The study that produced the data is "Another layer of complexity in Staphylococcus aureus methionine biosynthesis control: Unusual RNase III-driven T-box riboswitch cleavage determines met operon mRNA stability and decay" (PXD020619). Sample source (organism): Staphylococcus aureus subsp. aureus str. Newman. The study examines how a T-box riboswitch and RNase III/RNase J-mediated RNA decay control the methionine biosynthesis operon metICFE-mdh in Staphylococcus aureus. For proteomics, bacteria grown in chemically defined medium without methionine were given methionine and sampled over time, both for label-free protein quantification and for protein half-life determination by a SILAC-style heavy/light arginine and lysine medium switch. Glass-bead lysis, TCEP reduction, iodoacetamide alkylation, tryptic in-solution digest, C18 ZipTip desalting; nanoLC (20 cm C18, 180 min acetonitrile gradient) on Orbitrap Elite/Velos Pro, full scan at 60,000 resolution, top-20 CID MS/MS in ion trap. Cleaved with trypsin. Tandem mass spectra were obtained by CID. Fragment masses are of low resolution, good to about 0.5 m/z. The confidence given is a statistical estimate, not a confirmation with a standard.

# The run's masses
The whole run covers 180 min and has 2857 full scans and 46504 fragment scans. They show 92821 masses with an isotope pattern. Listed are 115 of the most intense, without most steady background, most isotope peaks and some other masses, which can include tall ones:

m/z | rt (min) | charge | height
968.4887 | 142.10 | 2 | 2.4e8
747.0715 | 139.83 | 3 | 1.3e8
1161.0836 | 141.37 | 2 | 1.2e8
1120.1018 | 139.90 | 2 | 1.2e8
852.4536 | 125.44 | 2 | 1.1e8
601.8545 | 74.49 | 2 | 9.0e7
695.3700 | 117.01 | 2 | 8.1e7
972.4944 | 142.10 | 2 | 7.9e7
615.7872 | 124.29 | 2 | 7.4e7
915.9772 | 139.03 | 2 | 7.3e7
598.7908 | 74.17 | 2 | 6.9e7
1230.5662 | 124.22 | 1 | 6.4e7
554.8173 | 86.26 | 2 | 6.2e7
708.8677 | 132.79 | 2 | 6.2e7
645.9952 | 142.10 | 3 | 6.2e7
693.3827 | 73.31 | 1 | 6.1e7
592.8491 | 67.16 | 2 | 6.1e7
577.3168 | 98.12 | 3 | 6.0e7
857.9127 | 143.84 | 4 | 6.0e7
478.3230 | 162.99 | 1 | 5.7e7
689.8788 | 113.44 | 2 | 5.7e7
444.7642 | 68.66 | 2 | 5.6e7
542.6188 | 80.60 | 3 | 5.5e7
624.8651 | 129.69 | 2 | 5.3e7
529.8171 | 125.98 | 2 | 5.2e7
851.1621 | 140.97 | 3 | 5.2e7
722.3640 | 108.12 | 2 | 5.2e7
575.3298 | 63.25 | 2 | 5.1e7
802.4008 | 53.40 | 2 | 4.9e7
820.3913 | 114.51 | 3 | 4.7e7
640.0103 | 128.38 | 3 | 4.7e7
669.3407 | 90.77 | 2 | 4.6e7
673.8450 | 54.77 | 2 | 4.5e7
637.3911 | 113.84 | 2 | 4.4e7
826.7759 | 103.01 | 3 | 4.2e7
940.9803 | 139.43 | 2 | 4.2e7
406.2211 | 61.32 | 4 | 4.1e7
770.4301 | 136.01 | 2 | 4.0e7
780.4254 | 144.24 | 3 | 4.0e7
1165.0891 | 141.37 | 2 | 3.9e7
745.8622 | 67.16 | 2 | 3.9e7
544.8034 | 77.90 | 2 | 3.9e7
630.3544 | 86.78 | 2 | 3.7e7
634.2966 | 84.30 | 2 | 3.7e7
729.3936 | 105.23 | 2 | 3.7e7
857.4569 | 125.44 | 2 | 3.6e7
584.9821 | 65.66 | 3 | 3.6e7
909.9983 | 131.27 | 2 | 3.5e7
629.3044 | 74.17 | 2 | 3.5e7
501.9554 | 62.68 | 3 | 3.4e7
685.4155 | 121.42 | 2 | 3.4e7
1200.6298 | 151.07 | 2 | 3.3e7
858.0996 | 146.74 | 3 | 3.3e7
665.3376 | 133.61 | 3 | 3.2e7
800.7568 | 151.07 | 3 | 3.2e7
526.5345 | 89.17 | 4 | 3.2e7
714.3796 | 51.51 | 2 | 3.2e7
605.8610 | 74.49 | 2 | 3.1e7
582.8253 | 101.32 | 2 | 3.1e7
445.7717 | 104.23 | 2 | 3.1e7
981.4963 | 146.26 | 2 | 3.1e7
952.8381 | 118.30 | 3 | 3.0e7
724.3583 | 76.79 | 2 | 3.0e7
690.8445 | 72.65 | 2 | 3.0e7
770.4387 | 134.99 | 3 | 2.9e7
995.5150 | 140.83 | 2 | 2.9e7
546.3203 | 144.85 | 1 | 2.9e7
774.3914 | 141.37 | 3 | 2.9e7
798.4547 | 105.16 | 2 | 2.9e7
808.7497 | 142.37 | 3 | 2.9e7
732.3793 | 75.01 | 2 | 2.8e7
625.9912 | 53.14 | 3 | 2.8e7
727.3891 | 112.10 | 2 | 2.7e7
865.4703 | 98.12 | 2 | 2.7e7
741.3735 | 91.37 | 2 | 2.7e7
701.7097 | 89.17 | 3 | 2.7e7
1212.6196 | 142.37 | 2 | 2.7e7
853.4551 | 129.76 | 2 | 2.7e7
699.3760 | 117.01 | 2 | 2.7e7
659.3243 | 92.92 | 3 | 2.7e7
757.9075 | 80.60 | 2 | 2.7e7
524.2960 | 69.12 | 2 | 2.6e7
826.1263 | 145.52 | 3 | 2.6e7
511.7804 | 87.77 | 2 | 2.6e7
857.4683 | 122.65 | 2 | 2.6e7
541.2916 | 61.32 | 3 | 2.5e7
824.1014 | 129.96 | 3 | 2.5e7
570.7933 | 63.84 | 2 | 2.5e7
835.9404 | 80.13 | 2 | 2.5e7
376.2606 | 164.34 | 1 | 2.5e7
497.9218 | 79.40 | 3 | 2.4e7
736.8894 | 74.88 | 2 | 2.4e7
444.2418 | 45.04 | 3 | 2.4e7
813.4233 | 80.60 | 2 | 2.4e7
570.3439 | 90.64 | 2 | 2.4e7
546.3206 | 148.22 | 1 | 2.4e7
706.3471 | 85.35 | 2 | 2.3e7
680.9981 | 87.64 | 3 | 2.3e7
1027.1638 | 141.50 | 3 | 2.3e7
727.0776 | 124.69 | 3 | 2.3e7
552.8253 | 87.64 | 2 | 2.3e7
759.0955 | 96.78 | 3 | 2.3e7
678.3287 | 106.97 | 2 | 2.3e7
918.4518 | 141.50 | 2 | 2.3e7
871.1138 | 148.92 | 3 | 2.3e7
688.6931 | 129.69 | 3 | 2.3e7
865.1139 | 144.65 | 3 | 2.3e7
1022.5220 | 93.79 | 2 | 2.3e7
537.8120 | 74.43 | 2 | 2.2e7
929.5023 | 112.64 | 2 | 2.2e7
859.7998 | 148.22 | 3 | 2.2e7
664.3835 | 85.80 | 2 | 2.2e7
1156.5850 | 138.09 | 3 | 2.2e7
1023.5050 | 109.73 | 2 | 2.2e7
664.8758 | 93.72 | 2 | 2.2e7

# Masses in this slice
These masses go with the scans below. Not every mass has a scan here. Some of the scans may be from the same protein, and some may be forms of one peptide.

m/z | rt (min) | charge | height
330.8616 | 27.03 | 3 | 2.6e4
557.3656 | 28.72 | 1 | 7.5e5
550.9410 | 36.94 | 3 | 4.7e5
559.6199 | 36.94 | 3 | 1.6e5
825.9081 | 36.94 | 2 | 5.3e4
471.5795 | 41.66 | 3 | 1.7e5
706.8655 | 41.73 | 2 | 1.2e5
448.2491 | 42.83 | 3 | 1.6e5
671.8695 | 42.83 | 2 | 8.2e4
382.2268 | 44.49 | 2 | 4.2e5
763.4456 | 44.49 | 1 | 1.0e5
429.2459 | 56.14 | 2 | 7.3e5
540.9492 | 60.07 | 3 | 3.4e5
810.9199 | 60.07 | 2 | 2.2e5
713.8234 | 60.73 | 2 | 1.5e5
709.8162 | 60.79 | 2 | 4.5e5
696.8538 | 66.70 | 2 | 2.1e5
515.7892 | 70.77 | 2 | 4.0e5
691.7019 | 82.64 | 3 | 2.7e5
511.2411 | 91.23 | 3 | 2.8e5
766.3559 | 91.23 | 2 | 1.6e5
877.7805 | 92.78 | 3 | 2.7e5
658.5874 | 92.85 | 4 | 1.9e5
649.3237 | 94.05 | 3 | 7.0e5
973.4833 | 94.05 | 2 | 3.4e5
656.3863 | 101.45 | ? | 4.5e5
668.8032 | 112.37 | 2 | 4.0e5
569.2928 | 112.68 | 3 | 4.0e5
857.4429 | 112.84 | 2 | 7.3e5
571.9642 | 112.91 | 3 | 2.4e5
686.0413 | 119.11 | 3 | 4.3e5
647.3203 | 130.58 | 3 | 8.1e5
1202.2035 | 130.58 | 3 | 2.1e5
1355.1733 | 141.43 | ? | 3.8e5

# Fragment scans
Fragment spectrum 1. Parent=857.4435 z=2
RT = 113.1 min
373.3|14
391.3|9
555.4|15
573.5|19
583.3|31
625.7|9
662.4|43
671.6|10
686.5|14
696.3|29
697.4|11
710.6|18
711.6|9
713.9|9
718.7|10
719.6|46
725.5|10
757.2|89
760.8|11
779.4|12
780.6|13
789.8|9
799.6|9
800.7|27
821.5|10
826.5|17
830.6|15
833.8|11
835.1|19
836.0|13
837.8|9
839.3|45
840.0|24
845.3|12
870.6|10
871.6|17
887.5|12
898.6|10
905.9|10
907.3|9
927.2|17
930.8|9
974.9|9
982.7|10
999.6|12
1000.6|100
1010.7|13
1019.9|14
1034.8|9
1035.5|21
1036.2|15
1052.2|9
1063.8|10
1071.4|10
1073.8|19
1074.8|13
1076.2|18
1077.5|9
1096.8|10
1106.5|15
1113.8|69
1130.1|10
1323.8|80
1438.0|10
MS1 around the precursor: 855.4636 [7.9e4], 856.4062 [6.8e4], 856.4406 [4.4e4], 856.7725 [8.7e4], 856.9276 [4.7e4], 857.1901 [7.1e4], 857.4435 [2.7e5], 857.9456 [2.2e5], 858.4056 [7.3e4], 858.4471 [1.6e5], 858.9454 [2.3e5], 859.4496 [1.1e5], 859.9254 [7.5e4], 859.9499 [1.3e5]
Candidate sequences:
#1 EFNPIIENALDTTTK(+8) (99%)
Peak assignments: 373.3 is b3-H2O, 391.3 is b3, 555.4 is y5-H2O, 573.5 is y5, 583.3 is b5-H2O, 662.4 is y12++, 686.5 is y6, 719.6 is y13++, 826.5 is b7-NH3, 871.6 is y8, 1000.6 is y9, 1010.7 is b9-H2O, 1113.8 is y10, 1323.8 is y12, 1438.0 is y13

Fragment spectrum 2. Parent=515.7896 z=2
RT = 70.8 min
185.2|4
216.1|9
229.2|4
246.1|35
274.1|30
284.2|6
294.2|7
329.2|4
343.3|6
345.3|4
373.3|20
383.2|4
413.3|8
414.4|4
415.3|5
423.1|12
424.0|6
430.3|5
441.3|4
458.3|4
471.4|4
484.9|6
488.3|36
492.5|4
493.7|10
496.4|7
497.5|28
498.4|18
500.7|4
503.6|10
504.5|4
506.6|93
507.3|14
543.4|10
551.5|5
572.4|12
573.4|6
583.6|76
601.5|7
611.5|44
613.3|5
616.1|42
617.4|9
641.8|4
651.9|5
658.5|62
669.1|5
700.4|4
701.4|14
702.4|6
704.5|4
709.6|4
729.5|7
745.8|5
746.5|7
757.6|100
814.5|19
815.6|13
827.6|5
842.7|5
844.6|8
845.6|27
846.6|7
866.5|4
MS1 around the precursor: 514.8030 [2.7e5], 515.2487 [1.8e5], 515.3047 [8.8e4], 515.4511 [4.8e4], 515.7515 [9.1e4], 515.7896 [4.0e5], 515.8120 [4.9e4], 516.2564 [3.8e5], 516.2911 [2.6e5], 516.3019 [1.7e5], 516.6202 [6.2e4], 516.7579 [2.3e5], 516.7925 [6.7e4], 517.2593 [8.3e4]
Candidate sequences:
#1 C(cam)IVGLGNIGK (99%)
Peak assignments: 246.1 is a2, 274.1 is b2, 345.3 is a3, 373.3 is b3, 430.3 is b4, 488.3 is y5, 506.6 is precursor-H2O++, 543.4 is b5, 572.4 is a6, 601.5 is y6, 658.5 is y7, 757.6 is y8, 827.6 is b8, 866.5 is b9-H2O

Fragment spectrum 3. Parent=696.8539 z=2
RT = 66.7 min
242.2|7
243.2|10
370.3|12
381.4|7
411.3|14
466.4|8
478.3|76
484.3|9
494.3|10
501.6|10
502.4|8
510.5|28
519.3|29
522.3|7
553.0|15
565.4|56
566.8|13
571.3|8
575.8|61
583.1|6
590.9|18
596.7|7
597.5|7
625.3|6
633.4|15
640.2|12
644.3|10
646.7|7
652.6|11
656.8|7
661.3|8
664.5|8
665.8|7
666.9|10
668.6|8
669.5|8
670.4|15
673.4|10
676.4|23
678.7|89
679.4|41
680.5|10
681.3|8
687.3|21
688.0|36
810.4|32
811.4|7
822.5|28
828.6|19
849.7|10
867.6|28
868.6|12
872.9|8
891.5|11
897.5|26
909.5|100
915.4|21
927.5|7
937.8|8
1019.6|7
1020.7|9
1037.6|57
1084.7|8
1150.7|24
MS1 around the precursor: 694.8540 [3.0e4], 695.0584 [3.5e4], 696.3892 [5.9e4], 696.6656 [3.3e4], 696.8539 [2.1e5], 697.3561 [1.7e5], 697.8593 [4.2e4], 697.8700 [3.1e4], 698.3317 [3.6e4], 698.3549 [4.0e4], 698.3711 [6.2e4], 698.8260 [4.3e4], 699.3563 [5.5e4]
Candidate sequences:
#1 EIIQSQESPFSK (99%)
Peak assignments: 243.2 is b2, 381.4 is y3, 466.4 is b4-H2O, 478.3 is y4, 484.3 is b4, 510.5 is y9-H2O++, 519.3 is y9++, 565.4 is y5, 571.3 is b5, 575.8 is y10++, 688.0 is precursor-H2O++, 810.4 is b7-H2O, 822.5 is y7, 828.6 is b7, 891.5 is y8-H2O, 897.5 is b8-H2O, 909.5 is y8, 1019.6 is y9-H2O, 1037.6 is y9, 1150.7 is y10

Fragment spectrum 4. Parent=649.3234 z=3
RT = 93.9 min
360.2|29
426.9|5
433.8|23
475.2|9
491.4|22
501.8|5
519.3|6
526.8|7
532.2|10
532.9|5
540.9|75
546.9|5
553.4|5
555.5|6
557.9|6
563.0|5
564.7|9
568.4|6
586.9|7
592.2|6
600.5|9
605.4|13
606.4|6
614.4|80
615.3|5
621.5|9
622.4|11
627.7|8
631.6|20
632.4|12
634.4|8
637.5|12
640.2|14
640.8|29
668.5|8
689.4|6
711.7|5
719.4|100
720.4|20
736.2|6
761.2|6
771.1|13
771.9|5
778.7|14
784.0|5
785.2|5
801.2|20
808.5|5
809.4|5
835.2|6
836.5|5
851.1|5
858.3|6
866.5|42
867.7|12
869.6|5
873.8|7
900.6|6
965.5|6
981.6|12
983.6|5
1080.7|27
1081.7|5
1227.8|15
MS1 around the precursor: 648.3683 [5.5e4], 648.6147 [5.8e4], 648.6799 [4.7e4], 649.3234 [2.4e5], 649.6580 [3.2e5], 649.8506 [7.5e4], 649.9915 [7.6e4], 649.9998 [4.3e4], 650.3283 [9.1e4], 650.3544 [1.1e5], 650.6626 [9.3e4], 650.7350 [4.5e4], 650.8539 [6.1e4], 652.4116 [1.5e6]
Candidate sequences:
#1 RQQIYYEVFPFEGNR (99%)
Peak assignments: 360.2 is y6++, 426.9 is b6++, 433.8 is y7++, 475.2 is y4, 491.4 is b7++, 540.9 is b8++, 605.4 is y5-NH3 or b9-H2O++, 614.4 is b9++, 622.4 is y5, 689.4 is b5, 719.4 is y6, 720.4 is y6 iso1, 801.2 is b12++, 866.5 is y7, 965.5 is y8, 981.6 is b7, 1080.7 is b8, 1081.7 is b8 iso1, 1227.8 is b9

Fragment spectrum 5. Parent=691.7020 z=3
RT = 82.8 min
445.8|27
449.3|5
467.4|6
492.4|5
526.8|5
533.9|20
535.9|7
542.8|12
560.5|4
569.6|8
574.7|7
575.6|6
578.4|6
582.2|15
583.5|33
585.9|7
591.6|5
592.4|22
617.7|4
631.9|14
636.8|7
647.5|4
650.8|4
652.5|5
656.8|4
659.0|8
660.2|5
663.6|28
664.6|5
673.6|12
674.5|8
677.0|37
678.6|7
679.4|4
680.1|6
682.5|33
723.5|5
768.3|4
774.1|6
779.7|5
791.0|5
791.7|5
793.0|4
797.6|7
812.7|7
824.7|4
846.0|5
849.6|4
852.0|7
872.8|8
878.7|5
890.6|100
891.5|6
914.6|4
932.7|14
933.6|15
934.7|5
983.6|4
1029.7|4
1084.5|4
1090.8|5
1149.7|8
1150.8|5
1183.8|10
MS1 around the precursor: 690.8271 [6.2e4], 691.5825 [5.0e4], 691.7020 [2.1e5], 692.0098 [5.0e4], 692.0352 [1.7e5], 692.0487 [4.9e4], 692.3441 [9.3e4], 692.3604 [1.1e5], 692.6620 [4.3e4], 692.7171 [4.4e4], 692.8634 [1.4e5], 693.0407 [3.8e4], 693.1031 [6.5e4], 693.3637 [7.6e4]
Candidate sequences:
#1 IGVGRPTNGMTVPDYVLQR (90%)
Peak assignments: 445.8 is y7++, 533.9 is b11-H2O++, 542.8 is b11++, 583.5 is y15+++ or b12-H2O++, 592.4 is b12++, 663.6 is b7-H2O, 678.6 is y5, 890.6 is y7, 891.5 is y7 iso1, 983.6 is b10, 1090.8 is y9, 1183.8 is b12

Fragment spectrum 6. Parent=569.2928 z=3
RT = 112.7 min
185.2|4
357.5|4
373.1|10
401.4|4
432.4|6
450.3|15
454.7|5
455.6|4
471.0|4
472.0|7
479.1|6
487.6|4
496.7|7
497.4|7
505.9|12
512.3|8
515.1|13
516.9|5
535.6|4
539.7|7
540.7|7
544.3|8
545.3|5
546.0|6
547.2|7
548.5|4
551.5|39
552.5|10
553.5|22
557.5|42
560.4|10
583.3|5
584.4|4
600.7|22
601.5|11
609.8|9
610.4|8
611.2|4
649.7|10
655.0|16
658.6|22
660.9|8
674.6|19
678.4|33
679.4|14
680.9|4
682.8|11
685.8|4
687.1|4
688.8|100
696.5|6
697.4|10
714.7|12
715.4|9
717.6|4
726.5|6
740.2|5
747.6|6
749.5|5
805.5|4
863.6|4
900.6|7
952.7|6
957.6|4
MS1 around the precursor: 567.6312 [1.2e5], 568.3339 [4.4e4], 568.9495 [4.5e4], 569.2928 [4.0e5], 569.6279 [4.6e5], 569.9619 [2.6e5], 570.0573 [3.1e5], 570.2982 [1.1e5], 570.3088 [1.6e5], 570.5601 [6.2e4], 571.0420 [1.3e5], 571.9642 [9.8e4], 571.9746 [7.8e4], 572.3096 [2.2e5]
Against scan 1, this peptide measures about 8.02 Da lighter. Moved by the same mass, divided by the ion's charge: that scan's y6 to 678.4, y8 to 863.6, y12++ to 658.6, y13++ to 715.4.
Candidate sequences:
#1 EFNPIIENALDTTTK (99%)
Peak assignments: 373.1 is b3-H2O, 450.3 is y4, 505.9 is b9-H2O++, 515.1 is b9++, 553.5 is y10++, 609.8 is y11++, 658.6 is y12++, 678.4 is y6, 679.4 is y6 iso1, 696.5 is b6-H2O, 697.4 is b6-NH3, 714.7 is b6, 715.4 is y13++, 749.5 is y7, 863.6 is y8, 957.6 is b8

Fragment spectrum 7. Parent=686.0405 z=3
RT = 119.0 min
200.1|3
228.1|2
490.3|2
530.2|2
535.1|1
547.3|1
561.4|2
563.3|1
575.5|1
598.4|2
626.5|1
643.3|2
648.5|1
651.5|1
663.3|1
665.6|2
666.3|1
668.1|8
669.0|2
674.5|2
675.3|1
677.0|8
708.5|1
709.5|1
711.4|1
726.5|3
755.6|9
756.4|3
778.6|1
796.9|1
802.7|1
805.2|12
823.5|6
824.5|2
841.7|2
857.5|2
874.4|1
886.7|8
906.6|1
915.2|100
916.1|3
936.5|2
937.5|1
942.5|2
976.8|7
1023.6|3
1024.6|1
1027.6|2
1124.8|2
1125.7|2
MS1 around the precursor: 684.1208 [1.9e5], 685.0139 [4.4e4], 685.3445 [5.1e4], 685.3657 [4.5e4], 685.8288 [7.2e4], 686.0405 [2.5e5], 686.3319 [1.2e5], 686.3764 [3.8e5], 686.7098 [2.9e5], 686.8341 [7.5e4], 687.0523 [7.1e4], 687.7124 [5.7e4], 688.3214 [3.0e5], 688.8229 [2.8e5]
Candidate sequences:
#1 NIGYVIQQIGLMPHMTIK (90%)
Peak assignments: 200.1 is a2, 530.2 is b5-NH3, 643.3 is b6-NH3, 726.5 is y6, 755.6 is y13++, 805.2 is y14++, 886.7 is y15++, 915.2 is y16++, 1027.6 is y9

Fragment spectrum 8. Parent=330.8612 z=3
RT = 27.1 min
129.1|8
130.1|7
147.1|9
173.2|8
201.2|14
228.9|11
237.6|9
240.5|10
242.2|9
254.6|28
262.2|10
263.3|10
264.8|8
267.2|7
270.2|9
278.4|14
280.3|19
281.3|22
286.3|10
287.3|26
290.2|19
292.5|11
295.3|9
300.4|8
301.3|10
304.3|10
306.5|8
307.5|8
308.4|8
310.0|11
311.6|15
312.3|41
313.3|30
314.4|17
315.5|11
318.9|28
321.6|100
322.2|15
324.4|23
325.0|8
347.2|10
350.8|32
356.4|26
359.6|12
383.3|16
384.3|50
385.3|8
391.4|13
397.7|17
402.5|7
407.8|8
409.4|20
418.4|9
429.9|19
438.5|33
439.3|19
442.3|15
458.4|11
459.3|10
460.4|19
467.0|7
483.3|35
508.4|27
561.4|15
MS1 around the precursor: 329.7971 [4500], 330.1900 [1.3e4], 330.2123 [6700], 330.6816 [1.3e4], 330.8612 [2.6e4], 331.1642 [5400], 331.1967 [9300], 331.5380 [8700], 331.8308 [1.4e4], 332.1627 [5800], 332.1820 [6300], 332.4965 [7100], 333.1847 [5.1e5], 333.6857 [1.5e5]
Candidate sequences:
#1 LR(+10)VEVNDK(+8) (99%)
Peak assignments: 242.2 is y4++, 270.2 is y2, 280.3 is b2, 304.3 is b5++, 356.4 is y6++, 384.3 is y3, 385.3 is y3 iso1, 483.3 is y4, 508.4 is b4

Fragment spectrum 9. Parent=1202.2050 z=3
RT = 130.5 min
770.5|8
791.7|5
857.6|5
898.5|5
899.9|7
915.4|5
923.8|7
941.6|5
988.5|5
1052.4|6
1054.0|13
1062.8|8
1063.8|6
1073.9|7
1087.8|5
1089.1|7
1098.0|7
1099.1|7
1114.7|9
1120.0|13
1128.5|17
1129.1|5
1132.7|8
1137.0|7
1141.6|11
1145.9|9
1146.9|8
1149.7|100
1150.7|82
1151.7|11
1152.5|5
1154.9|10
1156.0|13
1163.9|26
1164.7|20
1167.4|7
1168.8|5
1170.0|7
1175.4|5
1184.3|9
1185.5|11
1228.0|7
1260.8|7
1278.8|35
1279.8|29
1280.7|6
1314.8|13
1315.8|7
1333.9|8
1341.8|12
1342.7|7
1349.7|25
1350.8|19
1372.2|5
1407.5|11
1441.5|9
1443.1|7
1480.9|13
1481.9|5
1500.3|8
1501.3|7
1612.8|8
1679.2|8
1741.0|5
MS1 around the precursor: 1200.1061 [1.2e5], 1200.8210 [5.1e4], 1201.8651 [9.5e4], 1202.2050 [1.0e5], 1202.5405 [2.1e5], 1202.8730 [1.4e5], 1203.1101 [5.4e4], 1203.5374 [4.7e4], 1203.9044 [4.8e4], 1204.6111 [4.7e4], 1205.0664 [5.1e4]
Candidate sequences:
#1 GSLDLENKETNIQEYEEMMAEPNFWDNQTK with an M+1 precursor (85%)
Peak assignments: 857.6 is b8, 1128.5 is b19++, 1132.7 is y9-NH3, 1145.9 is y18++, 1149.7 is y9, 1150.7 is y9 iso1, 1163.9 is b20++, 1278.8 is y10, 1279.8 is y10 iso1, 1314.8 is b12, 1315.8 is b12 iso1, 1333.9 is b23++, 1349.7 is y11, 1350.8 is y11 iso1, 1407.5 is b24++, 1480.9 is y12, 1481.9 is y12 iso1, 1500.3 is b25++

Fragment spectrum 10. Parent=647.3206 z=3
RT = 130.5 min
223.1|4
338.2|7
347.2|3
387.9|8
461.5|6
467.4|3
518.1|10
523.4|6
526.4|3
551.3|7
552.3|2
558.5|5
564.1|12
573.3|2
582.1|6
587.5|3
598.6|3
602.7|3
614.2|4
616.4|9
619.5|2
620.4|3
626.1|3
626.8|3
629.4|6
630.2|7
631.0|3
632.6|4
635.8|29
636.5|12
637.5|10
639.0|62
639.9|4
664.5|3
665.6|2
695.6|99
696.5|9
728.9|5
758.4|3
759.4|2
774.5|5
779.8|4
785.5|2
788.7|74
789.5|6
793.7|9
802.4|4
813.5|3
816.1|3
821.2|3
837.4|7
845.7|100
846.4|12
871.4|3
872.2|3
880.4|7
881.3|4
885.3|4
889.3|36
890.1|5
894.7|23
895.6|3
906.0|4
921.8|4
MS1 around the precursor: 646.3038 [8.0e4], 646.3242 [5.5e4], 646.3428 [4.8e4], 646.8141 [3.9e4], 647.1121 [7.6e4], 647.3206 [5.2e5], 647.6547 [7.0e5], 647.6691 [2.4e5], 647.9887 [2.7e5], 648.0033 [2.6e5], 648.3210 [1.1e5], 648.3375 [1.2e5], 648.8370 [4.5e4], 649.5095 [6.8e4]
Candidate sequences:
#1 YSNWLNQLFHGIEYR (99%)
Peak assignments: 223.1 is a2, 338.2 is y2, 347.2 is b3-H2O, 467.4 is y3, 518.1 is y8++, 551.3 is b4, 552.3 is b4 iso1, 564.1 is y13+++, 639.0 is y10++, 695.6 is y11++, 774.5 is y6, 788.7 is y12++, 793.7 is b13-NH3++, 845.7 is y13++, 889.3 is y14++

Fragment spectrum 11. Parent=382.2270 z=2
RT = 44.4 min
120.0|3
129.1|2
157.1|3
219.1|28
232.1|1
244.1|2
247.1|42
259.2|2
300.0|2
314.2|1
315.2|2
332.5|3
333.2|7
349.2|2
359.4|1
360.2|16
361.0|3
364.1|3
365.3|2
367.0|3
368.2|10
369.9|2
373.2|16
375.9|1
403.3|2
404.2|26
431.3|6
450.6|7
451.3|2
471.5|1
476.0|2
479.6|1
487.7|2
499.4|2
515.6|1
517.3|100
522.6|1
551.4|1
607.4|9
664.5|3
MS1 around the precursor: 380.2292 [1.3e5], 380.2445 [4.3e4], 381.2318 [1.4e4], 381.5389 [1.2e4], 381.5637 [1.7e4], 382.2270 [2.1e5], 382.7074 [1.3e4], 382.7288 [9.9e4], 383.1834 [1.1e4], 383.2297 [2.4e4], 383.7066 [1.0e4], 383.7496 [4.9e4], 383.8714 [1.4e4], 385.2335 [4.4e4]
Candidate sequences:
#1 VFLATGR (99%)
Peak assignments: 120.0 is F immonium, 157.1 is y1-H2O, 219.1 is a2, 247.1 is b2, 259.2 is y5++, 333.2 is y3, 360.2 is b3, 373.2 is precursor-H2O++, 404.2 is y4, 431.3 is b4, 499.4 is y5-H2O, 517.3 is y5, 664.5 is y6

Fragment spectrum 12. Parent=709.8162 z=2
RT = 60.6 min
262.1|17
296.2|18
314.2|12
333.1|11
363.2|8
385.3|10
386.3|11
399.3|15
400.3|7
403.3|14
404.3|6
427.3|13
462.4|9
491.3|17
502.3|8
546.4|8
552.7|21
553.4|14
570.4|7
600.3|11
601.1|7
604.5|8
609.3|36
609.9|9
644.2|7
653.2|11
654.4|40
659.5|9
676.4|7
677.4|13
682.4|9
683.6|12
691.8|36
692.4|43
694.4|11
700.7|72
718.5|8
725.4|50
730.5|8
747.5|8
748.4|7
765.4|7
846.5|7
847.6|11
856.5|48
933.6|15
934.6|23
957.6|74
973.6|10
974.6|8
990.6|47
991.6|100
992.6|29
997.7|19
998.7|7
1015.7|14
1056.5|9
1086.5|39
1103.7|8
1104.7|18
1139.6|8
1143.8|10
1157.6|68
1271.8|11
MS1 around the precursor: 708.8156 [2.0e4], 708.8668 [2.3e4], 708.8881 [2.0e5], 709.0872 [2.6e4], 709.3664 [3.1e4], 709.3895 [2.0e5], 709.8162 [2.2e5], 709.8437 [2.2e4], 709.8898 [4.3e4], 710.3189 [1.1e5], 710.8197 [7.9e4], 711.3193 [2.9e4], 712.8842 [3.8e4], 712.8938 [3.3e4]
Candidate sequences:
#1 FNAETMAYQTDK (99%)
Peak assignments: 262.1 is y2 or b2, 333.1 is b3, 363.2 is y3 or y6++, 462.4 is b4, 491.3 is y4, 546.4 is b5-NH3, 570.4 is y10-H2O++, 654.4 is y5, 676.4 is b6-H2O, 677.4 is b6-NH3, 694.4 is b6, 700.7 is precursor-H2O++, 725.4 is y6, 747.5 is b7-H2O, 765.4 is b7, 856.5 is y7, 957.6 is y8, 1056.5 is b9, 1086.5 is y9, 1157.6 is y10, 1271.8 is y11

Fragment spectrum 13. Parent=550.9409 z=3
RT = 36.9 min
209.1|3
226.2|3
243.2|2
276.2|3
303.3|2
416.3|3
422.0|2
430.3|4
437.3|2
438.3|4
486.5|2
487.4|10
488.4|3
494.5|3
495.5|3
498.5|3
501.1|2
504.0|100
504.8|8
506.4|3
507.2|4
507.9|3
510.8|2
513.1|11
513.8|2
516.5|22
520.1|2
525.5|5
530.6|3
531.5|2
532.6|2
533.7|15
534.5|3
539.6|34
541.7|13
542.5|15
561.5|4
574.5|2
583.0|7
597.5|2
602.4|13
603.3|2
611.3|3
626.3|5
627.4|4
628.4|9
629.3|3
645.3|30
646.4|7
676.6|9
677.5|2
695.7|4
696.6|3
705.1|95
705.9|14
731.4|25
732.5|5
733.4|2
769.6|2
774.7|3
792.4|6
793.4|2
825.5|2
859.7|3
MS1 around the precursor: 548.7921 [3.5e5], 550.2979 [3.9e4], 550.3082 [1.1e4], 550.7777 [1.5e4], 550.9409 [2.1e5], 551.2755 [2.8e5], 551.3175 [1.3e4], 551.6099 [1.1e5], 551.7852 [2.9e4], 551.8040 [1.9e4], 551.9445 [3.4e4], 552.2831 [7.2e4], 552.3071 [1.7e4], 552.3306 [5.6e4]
Candidate sequences:
#1 NKGTEDFKEDAIQR (99%)
Peak assignments: 226.2 is b2-NH3, 243.2 is b2, 303.3 is y2, 416.3 is y3, 430.3 is y7++, 487.4 is y4, 488.4 is y4 iso1, 504.0 is y8++, 513.1 is y13+++, 516.5 is b9-H2O++, 561.5 is y9++, 602.4 is y5, 603.3 is y5 iso1, 628.4 is b6-NH3, 629.3 is b6-NH3 iso1, 645.3 is b6, 646.4 is b6 iso1, 676.6 is y11++, 705.1 is y12++, 731.4 is y6, 732.5 is y6 iso1, 792.4 is b7, 793.4 is b7 iso1

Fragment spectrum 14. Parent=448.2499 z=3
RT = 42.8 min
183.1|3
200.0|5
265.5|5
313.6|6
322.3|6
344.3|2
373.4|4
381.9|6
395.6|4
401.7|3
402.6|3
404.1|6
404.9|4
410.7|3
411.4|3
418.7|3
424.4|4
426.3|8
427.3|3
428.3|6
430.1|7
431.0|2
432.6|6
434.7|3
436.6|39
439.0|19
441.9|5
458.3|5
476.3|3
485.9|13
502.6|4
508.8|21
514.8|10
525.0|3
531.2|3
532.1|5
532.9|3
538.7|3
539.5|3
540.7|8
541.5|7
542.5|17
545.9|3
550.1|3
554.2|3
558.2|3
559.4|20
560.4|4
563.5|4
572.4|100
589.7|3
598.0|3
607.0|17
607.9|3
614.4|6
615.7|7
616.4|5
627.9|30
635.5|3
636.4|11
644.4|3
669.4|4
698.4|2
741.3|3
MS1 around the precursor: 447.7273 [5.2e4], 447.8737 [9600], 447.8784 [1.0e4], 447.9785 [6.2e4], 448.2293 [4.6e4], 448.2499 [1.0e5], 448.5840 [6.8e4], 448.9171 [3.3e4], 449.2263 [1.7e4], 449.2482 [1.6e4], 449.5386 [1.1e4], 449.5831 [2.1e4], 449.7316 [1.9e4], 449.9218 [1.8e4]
Candidate sequences:
#1 AQDIIDKNNALK (99%)
Peak assignments: 514.8 is y9++, 542.5 is b10++, 559.4 is y5, 560.4 is y5 iso1, 572.4 is y10++, 636.4 is y11++

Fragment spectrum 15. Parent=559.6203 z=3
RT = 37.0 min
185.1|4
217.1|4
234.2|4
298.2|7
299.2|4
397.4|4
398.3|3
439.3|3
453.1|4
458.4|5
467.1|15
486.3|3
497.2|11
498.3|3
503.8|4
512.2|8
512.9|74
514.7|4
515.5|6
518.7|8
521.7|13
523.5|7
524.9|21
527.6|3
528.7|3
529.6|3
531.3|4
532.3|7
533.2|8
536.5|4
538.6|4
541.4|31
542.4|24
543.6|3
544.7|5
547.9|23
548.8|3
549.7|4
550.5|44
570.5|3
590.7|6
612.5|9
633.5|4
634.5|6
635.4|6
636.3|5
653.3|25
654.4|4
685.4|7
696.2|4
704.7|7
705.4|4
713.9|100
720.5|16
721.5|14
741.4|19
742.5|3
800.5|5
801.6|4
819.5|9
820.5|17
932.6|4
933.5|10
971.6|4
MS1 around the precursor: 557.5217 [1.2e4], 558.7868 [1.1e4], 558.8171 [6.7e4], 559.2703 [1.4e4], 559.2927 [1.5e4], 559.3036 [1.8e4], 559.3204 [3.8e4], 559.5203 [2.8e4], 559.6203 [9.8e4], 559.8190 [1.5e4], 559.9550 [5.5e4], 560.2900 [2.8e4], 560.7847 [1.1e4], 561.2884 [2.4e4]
Candidate sequences:
#1 NK(+8)GTEDFK(+8)EDAIQR(+10) (99%)
Peak assignments: 185.1 is y1, 234.2 is b2-NH3, 439.3 is y7++, 497.2 is y4, 498.3 is y4 iso1, 512.9 is y8++, 521.7 is y13+++, 570.5 is y9++, 612.5 is y5, 653.3 is b6, 654.4 is b6 iso1, 685.4 is y11++, 713.9 is y12++, 741.4 is y6, 742.5 is y6 iso1, 800.5 is b7

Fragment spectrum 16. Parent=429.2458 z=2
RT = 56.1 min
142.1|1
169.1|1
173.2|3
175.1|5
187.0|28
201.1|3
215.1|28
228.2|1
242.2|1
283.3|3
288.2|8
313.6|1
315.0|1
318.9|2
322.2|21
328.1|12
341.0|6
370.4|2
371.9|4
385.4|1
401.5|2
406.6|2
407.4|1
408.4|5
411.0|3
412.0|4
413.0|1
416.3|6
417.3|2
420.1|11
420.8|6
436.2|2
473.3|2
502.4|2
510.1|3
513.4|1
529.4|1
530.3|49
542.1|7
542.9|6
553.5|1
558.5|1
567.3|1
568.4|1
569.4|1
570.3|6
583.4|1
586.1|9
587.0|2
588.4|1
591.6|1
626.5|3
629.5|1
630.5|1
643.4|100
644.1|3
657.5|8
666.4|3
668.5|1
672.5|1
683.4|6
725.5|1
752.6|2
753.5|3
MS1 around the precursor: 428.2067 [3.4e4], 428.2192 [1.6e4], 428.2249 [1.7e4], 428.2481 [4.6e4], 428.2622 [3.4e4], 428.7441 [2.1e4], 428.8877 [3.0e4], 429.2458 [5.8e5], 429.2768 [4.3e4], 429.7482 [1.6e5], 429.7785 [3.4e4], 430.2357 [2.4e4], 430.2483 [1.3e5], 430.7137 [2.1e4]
Candidate sequences:
#1 DVINQLR (99%)
Peak assignments: 175.1 is y1, 187.0 is a2, 215.1 is b2, 288.2 is y2, 322.2 is y5++, 328.1 is b3, 371.9 is y6++, 416.3 is y3, 417.3 is y3 iso1, 420.1 is precursor-H2O++, 530.3 is y4, 570.3 is b5, 626.5 is y5-NH3, 643.4 is y5, 666.4 is b6-NH3, 683.4 is b6

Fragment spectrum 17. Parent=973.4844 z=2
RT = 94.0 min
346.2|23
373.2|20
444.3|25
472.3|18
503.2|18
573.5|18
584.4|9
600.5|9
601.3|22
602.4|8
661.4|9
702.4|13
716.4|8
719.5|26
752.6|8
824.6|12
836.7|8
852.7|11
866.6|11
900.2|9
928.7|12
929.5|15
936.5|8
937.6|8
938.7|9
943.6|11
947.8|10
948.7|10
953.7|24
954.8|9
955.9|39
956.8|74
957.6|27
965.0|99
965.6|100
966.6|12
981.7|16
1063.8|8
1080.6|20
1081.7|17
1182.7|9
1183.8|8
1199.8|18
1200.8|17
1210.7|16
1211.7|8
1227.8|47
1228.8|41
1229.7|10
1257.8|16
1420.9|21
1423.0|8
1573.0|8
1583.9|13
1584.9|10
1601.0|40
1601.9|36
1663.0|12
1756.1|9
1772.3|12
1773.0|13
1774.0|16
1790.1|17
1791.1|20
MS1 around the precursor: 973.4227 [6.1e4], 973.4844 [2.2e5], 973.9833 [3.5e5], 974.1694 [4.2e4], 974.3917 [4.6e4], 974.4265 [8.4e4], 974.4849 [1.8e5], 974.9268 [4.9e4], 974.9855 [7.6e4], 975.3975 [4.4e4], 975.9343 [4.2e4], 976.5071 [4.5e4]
The same neutral mass as scan 4, at another charge and at about the same time. The peaks in common include scan 4's b7, b8, b9, y6, y7 and y8.
Candidate sequences:
#1 RQQIYYEVFPFEGNR (99%)
Peak assignments: 346.2 is y3, 661.4 is a5, 719.5 is y6, 824.6 is a6, 852.7 is b6, 866.6 is y7, 953.7 is a7, 965.0 is precursor-H2O++, 965.6 is y8, 966.6 is y8 iso1, 981.7 is b7, 1080.6 is b8, 1081.7 is b8 iso1, 1210.7 is b9-NH3, 1211.7 is b9-NH3 iso1, 1227.8 is b9, 1228.8 is b9 iso1, 1257.8 is y10, 1420.9 is y11, 1573.0 is a12, 1583.9 is b12-NH3, 1584.9 is b12-NH3 iso1, 1601.0 is b12, 1601.9 is b12 iso1, 1773.0 is y14-NH3, 1774.0 is y14-NH3 iso1, 1790.1 is y14, 1791.1 is y14 iso1

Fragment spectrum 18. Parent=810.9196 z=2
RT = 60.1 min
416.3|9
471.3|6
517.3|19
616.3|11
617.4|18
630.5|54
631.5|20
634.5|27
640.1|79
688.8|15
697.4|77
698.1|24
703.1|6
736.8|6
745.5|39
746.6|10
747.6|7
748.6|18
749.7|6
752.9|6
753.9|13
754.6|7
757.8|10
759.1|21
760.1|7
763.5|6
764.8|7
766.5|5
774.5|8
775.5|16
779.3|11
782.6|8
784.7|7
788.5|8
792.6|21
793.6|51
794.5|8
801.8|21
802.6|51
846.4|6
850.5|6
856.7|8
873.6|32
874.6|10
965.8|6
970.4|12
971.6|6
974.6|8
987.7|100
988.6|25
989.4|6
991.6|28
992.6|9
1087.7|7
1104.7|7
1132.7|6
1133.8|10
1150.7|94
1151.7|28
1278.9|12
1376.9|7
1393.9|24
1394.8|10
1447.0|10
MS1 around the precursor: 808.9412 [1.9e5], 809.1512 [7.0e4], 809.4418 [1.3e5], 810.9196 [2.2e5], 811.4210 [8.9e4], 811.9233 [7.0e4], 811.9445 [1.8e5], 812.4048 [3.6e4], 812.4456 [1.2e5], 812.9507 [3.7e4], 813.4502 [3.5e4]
Candidate sequences:
#1 NIDKYNQDLTQIR (99%)
Peak assignments: 416.3 is y3, 471.3 is b4, 517.3 is y4, 616.3 is b5-H2O, 617.4 is b5-NH3, 630.5 is y5, 631.5 is y5 iso1, 634.5 is b5, 640.1 is y10++, 697.4 is y11++, 745.5 is y6, 746.6 is y6 iso1, 748.6 is b6, 749.7 is b6 iso1, 856.7 is y7-NH3, 873.6 is y7, 874.6 is y7 iso1, 974.6 is b8-NH3, 987.7 is y8, 988.6 is y8 iso1, 991.6 is b8, 992.6 is b8 iso1, 1087.7 is b9-NH3, 1104.7 is b9, 1132.7 is y9-H2O, 1133.8 is y9-NH3, 1150.7 is y9, 1151.7 is y9 iso1, 1278.9 is y10, 1376.9 is y11-NH3, 1393.9 is y11, 1394.8 is y11 iso1, 1447.0 is b12

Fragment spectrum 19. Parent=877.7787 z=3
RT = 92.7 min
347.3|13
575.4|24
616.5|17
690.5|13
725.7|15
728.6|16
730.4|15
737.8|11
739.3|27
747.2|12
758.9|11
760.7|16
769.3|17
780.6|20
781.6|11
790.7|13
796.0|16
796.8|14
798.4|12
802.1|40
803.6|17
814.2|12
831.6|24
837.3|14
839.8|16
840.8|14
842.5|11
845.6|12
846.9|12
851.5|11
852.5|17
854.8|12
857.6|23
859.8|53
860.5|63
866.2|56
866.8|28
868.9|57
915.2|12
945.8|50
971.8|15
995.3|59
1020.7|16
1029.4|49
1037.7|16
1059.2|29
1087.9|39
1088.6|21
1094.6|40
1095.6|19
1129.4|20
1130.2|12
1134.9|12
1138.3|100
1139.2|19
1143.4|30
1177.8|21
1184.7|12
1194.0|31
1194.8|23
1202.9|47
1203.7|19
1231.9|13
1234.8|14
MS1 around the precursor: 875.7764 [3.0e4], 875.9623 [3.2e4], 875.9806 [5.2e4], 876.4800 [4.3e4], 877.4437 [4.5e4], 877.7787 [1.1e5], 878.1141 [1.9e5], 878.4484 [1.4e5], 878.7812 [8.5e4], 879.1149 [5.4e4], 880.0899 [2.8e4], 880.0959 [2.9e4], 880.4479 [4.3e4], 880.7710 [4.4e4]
Candidate sequences:
#1 NLETGKVDITSQNHGYAIDIDSLK (99%)
Peak assignments: 347.3 is y3, 575.4 is y5, 616.5 is y11++, 690.5 is y6, 737.8 is y13++, 769.3 is b14++, 802.1 is y22+++, 803.6 is y7, 831.6 is y15++, 857.6 is b8, 915.2 is b17++, 945.8 is y17++, 971.8 is b18++, 995.3 is y18++, 1029.4 is b19++, 1037.7 is y9, 1059.2 is y19++, 1087.9 is y20++, 1094.6 is y10, 1095.6 is y10 iso1, 1138.3 is y21++, 1143.4 is b21++, 1177.8 is b22-H2O++, 1202.9 is y22++, 1231.9 is y11

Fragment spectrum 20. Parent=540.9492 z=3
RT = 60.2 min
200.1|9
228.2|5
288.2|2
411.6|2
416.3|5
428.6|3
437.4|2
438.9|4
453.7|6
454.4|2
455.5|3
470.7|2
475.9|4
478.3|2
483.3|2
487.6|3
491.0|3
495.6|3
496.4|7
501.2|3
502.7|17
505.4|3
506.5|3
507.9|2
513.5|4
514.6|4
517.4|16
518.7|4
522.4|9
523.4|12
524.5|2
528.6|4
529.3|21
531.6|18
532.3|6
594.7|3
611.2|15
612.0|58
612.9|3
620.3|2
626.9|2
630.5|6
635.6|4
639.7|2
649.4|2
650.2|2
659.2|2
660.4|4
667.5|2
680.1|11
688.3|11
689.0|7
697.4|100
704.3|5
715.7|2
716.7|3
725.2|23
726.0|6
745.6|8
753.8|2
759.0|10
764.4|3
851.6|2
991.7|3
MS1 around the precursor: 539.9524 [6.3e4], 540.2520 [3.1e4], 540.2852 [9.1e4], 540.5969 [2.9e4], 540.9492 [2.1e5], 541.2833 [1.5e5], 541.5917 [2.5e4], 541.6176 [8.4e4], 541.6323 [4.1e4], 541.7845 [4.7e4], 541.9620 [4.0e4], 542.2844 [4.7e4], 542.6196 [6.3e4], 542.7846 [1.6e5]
Same neutral mass as scan 18, at another charge and at about the same time. The peaks in common include scan 18's b8, y3, y4, y5, y6 and y11++.
Candidate sequences:
#1 NIDKYNQDLTQIR (99%)
Peak assignments: 200.1 is a2, 228.2 is b2, 288.2 is y2, 416.3 is y3, 437.4 is y7++, 438.9 is b7++, 496.4 is b8++, 517.4 is y4, 630.5 is y5, 697.4 is y11++, 745.6 is y6, 991.7 is b8

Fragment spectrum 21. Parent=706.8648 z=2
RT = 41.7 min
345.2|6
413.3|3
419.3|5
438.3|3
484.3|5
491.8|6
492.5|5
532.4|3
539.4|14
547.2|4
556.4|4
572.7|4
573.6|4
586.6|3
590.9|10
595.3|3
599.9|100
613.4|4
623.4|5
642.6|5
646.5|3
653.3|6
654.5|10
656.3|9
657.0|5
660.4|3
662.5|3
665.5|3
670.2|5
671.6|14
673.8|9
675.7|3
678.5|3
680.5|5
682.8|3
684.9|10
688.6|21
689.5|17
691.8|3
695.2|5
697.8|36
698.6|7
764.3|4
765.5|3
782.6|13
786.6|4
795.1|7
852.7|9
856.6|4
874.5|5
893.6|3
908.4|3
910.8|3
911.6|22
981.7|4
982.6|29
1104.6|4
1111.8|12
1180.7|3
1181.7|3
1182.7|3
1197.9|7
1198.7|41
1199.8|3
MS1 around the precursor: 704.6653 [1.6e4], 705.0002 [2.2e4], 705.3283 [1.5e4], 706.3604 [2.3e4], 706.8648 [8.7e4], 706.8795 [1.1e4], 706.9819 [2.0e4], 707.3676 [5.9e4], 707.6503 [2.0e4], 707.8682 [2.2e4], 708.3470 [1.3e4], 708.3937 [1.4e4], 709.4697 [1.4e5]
Candidate sequences:
#1 TLSEAEQDTFK(+8)K(+8) (99%)
Peak assignments: 413.3 is b4-H2O, 484.3 is b5-H2O, 539.4 is y4, 556.4 is y9++, 590.9 is y10-H2O++, 599.9 is y10++, 613.4 is b6-H2O, 654.5 is y5, 656.3 is y11++, 697.8 is precursor-H2O++, 782.6 is y6, 874.5 is b8, 893.6 is y7-H2O, 911.6 is y7, 982.6 is y8, 1104.6 is b10-H2O, 1111.8 is y9, 1180.7 is y10-H2O, 1198.7 is y10, 1199.8 is y10 iso1

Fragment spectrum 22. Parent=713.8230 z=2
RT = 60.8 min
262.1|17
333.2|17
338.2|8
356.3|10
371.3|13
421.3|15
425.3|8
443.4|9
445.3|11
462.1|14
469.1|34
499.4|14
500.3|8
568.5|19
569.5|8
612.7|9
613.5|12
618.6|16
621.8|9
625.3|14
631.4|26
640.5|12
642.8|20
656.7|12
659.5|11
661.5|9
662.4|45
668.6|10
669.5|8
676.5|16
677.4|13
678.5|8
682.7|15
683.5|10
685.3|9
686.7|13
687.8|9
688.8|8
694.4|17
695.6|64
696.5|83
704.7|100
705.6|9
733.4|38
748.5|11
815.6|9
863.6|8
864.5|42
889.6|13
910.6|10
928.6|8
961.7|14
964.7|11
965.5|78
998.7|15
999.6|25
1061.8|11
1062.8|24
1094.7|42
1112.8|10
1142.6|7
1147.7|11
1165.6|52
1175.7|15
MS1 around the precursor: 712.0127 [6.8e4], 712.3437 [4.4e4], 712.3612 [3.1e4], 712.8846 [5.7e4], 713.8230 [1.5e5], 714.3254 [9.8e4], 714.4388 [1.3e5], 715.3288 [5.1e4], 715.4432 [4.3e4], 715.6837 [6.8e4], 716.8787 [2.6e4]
Relative to scan 12, this peptide measures about 8.01 Da heavier. The peaks in common include that scan's b3, b4 and b6. Shifted by that mass: that scan's y4 to 499.4, y5 to 662.4, y6 to 733.4, y7 to 864.5, y8 to 965.5.
Candidate sequences:
#1 FNAETMAYQTDK(+8) (99%)
Peak assignments: 262.1 is b2, 333.2 is b3, 371.3 is y3, 445.3 is b4-NH3, 462.1 is b4, 499.4 is y4, 640.5 is y11++, 662.4 is y5, 694.4 is b6, 704.7 is precursor-H2O++, 733.4 is y6, 864.5 is y7, 928.6 is b8, 965.5 is y8, 1094.7 is y9, 1165.6 is y10

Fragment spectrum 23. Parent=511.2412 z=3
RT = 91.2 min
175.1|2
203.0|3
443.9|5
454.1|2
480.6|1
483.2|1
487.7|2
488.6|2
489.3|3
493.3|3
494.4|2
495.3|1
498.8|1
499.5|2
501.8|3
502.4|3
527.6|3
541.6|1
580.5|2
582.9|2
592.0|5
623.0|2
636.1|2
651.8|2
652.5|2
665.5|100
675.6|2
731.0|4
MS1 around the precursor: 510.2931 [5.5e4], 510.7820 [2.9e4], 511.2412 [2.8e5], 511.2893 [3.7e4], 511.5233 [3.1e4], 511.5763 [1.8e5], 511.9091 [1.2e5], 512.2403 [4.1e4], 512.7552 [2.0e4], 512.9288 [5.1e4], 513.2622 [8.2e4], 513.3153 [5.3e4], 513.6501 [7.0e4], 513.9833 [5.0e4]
Candidate sequences:
#1 AMFEFGHYTVAMK (90%)
Peak assignments: 203.0 is b2, 443.9 is y11+++, 487.7 is y12+++, 527.6 is y9++, 592.0 is y10++, 665.5 is y11++, 731.0 is y12++

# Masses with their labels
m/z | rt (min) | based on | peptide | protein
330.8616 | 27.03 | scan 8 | LR(+10)VEVNDK(+8) | ptsG
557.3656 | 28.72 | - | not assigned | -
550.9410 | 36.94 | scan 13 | NKGTEDFKEDAIQR | Allophanate hydrolase subunit 2 (A0A0H3KF20)
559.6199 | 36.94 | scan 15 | NK(+8)GTEDFK(+8)EDAIQR(+10) | Allophanate hydrolase subunit 2 (A0A0H3KF20)
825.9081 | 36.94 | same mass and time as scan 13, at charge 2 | NKGTEDFKEDAIQR | Allophanate hydrolase subunit 2 (A0A0H3KF20)
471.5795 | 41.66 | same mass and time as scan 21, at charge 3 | TLSEAEQDTFK(+8)K(+8) | nrdF
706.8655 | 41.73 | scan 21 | TLSEAEQDTFK(+8)K(+8) | nrdF
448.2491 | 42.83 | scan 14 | AQDIIDKNNALK | prfB
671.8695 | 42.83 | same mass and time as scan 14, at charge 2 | AQDIIDKNNALK | prfB
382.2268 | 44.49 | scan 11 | VFLATGR | Haloacid dehalogenase-like hydrolase (A0A0H3K9Q4)
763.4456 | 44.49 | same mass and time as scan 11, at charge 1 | VFLATGR | Haloacid dehalogenase-like hydrolase (A0A0H3K9Q4)
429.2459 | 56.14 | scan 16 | DVINQLR | Haloacid dehalogenase-like hydrolase (A0A0H3K9Q4)
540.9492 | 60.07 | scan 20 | NIDKYNQDLTQIR | prfB
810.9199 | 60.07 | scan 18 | NIDKYNQDLTQIR | prfB
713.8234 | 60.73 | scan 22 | FNAETMAYQTDK(+8) | Haloacid dehalogenase-like hydrolase (A0A0H3K9Q4)
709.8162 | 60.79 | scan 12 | FNAETMAYQTDK | Haloacid dehalogenase-like hydrolase (A0A0H3K9Q4)
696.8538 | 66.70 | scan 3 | EIIQSQESPFSK | esaA
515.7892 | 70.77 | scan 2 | C(cam)IVGLGNIGK | pth
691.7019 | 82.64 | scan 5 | IGVGRPTNGMTVPDYVLQR | pth
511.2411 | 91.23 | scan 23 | AMFEFGHYTVAMK | Haloacid dehalogenase-like hydrolase (A0A0H3K9Q4)
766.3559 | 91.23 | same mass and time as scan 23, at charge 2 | AMFEFGHYTVAMK | Haloacid dehalogenase-like hydrolase (A0A0H3K9Q4)
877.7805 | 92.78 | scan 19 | NLETGKVDITSQNHGYAIDIDSLK | carA
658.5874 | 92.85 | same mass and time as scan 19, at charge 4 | NLETGKVDITSQNHGYAIDIDSLK | carA
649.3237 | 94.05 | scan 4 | RQQIYYEVFPFEGNR | Haloacid dehalogenase-like hydrolase (A0A0H3K9Q4)
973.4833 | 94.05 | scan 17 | RQQIYYEVFPFEGNR | Haloacid dehalogenase-like hydrolase (A0A0H3K9Q4)
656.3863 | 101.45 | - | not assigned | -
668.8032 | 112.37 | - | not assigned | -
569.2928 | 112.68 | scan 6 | EFNPIIENALDTTTK | nrdF
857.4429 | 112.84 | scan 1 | EFNPIIENALDTTTK(+8) | nrdF
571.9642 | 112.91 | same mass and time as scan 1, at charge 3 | EFNPIIENALDTTTK(+8) | nrdF
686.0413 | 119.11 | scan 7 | NIGYVIQQIGLMPHMTIK | opuCA
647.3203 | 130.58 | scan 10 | YSNWLNQLFHGIEYR | Allophanate hydrolase subunit 2 (A0A0H3KF20)
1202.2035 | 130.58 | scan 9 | GSLDLENKETNIQEYEEMMAEPNFWDNQTK with an M+1 precursor | prfB
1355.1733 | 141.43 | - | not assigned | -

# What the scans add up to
- Scans 1, 6 and 21: 2 peptides of ribonucleoside-diphosphate reductase (nrdF, A0A0H3K6R4). These scans cover residues 41-52 and 278-292 of its 323 residues.
- Scans 2 and 5: 2 peptides of Peptidyl-tRNA hydrolase (pth, A6QEF5). These scans cover residues 3-12 and 131-149 of its 190 residues.
- Scans 4, 11, 12, 16, 17, 22 and 23: 5 peptides of Haloacid dehalogenase-like hydrolase (NWMN_2054, A0A0H3K9Q4). These scans cover residues 28-34, 40-46, 98-112, 199-210 and 239-251 of its 285 residues.
- Scans 9, 14, 18 and 20: 3 peptides of Peptide chain release factor 2 (prfB, Q99VM1). These scans cover residues 9-63 of its 369 residues.
- Scans 10, 13 and 15: 2 peptides of Allophanate hydrolase subunit 2 (NWMN_0686, A0A0H3KF20). These scans cover residues 197-210 and 313-327 of its 334 residues.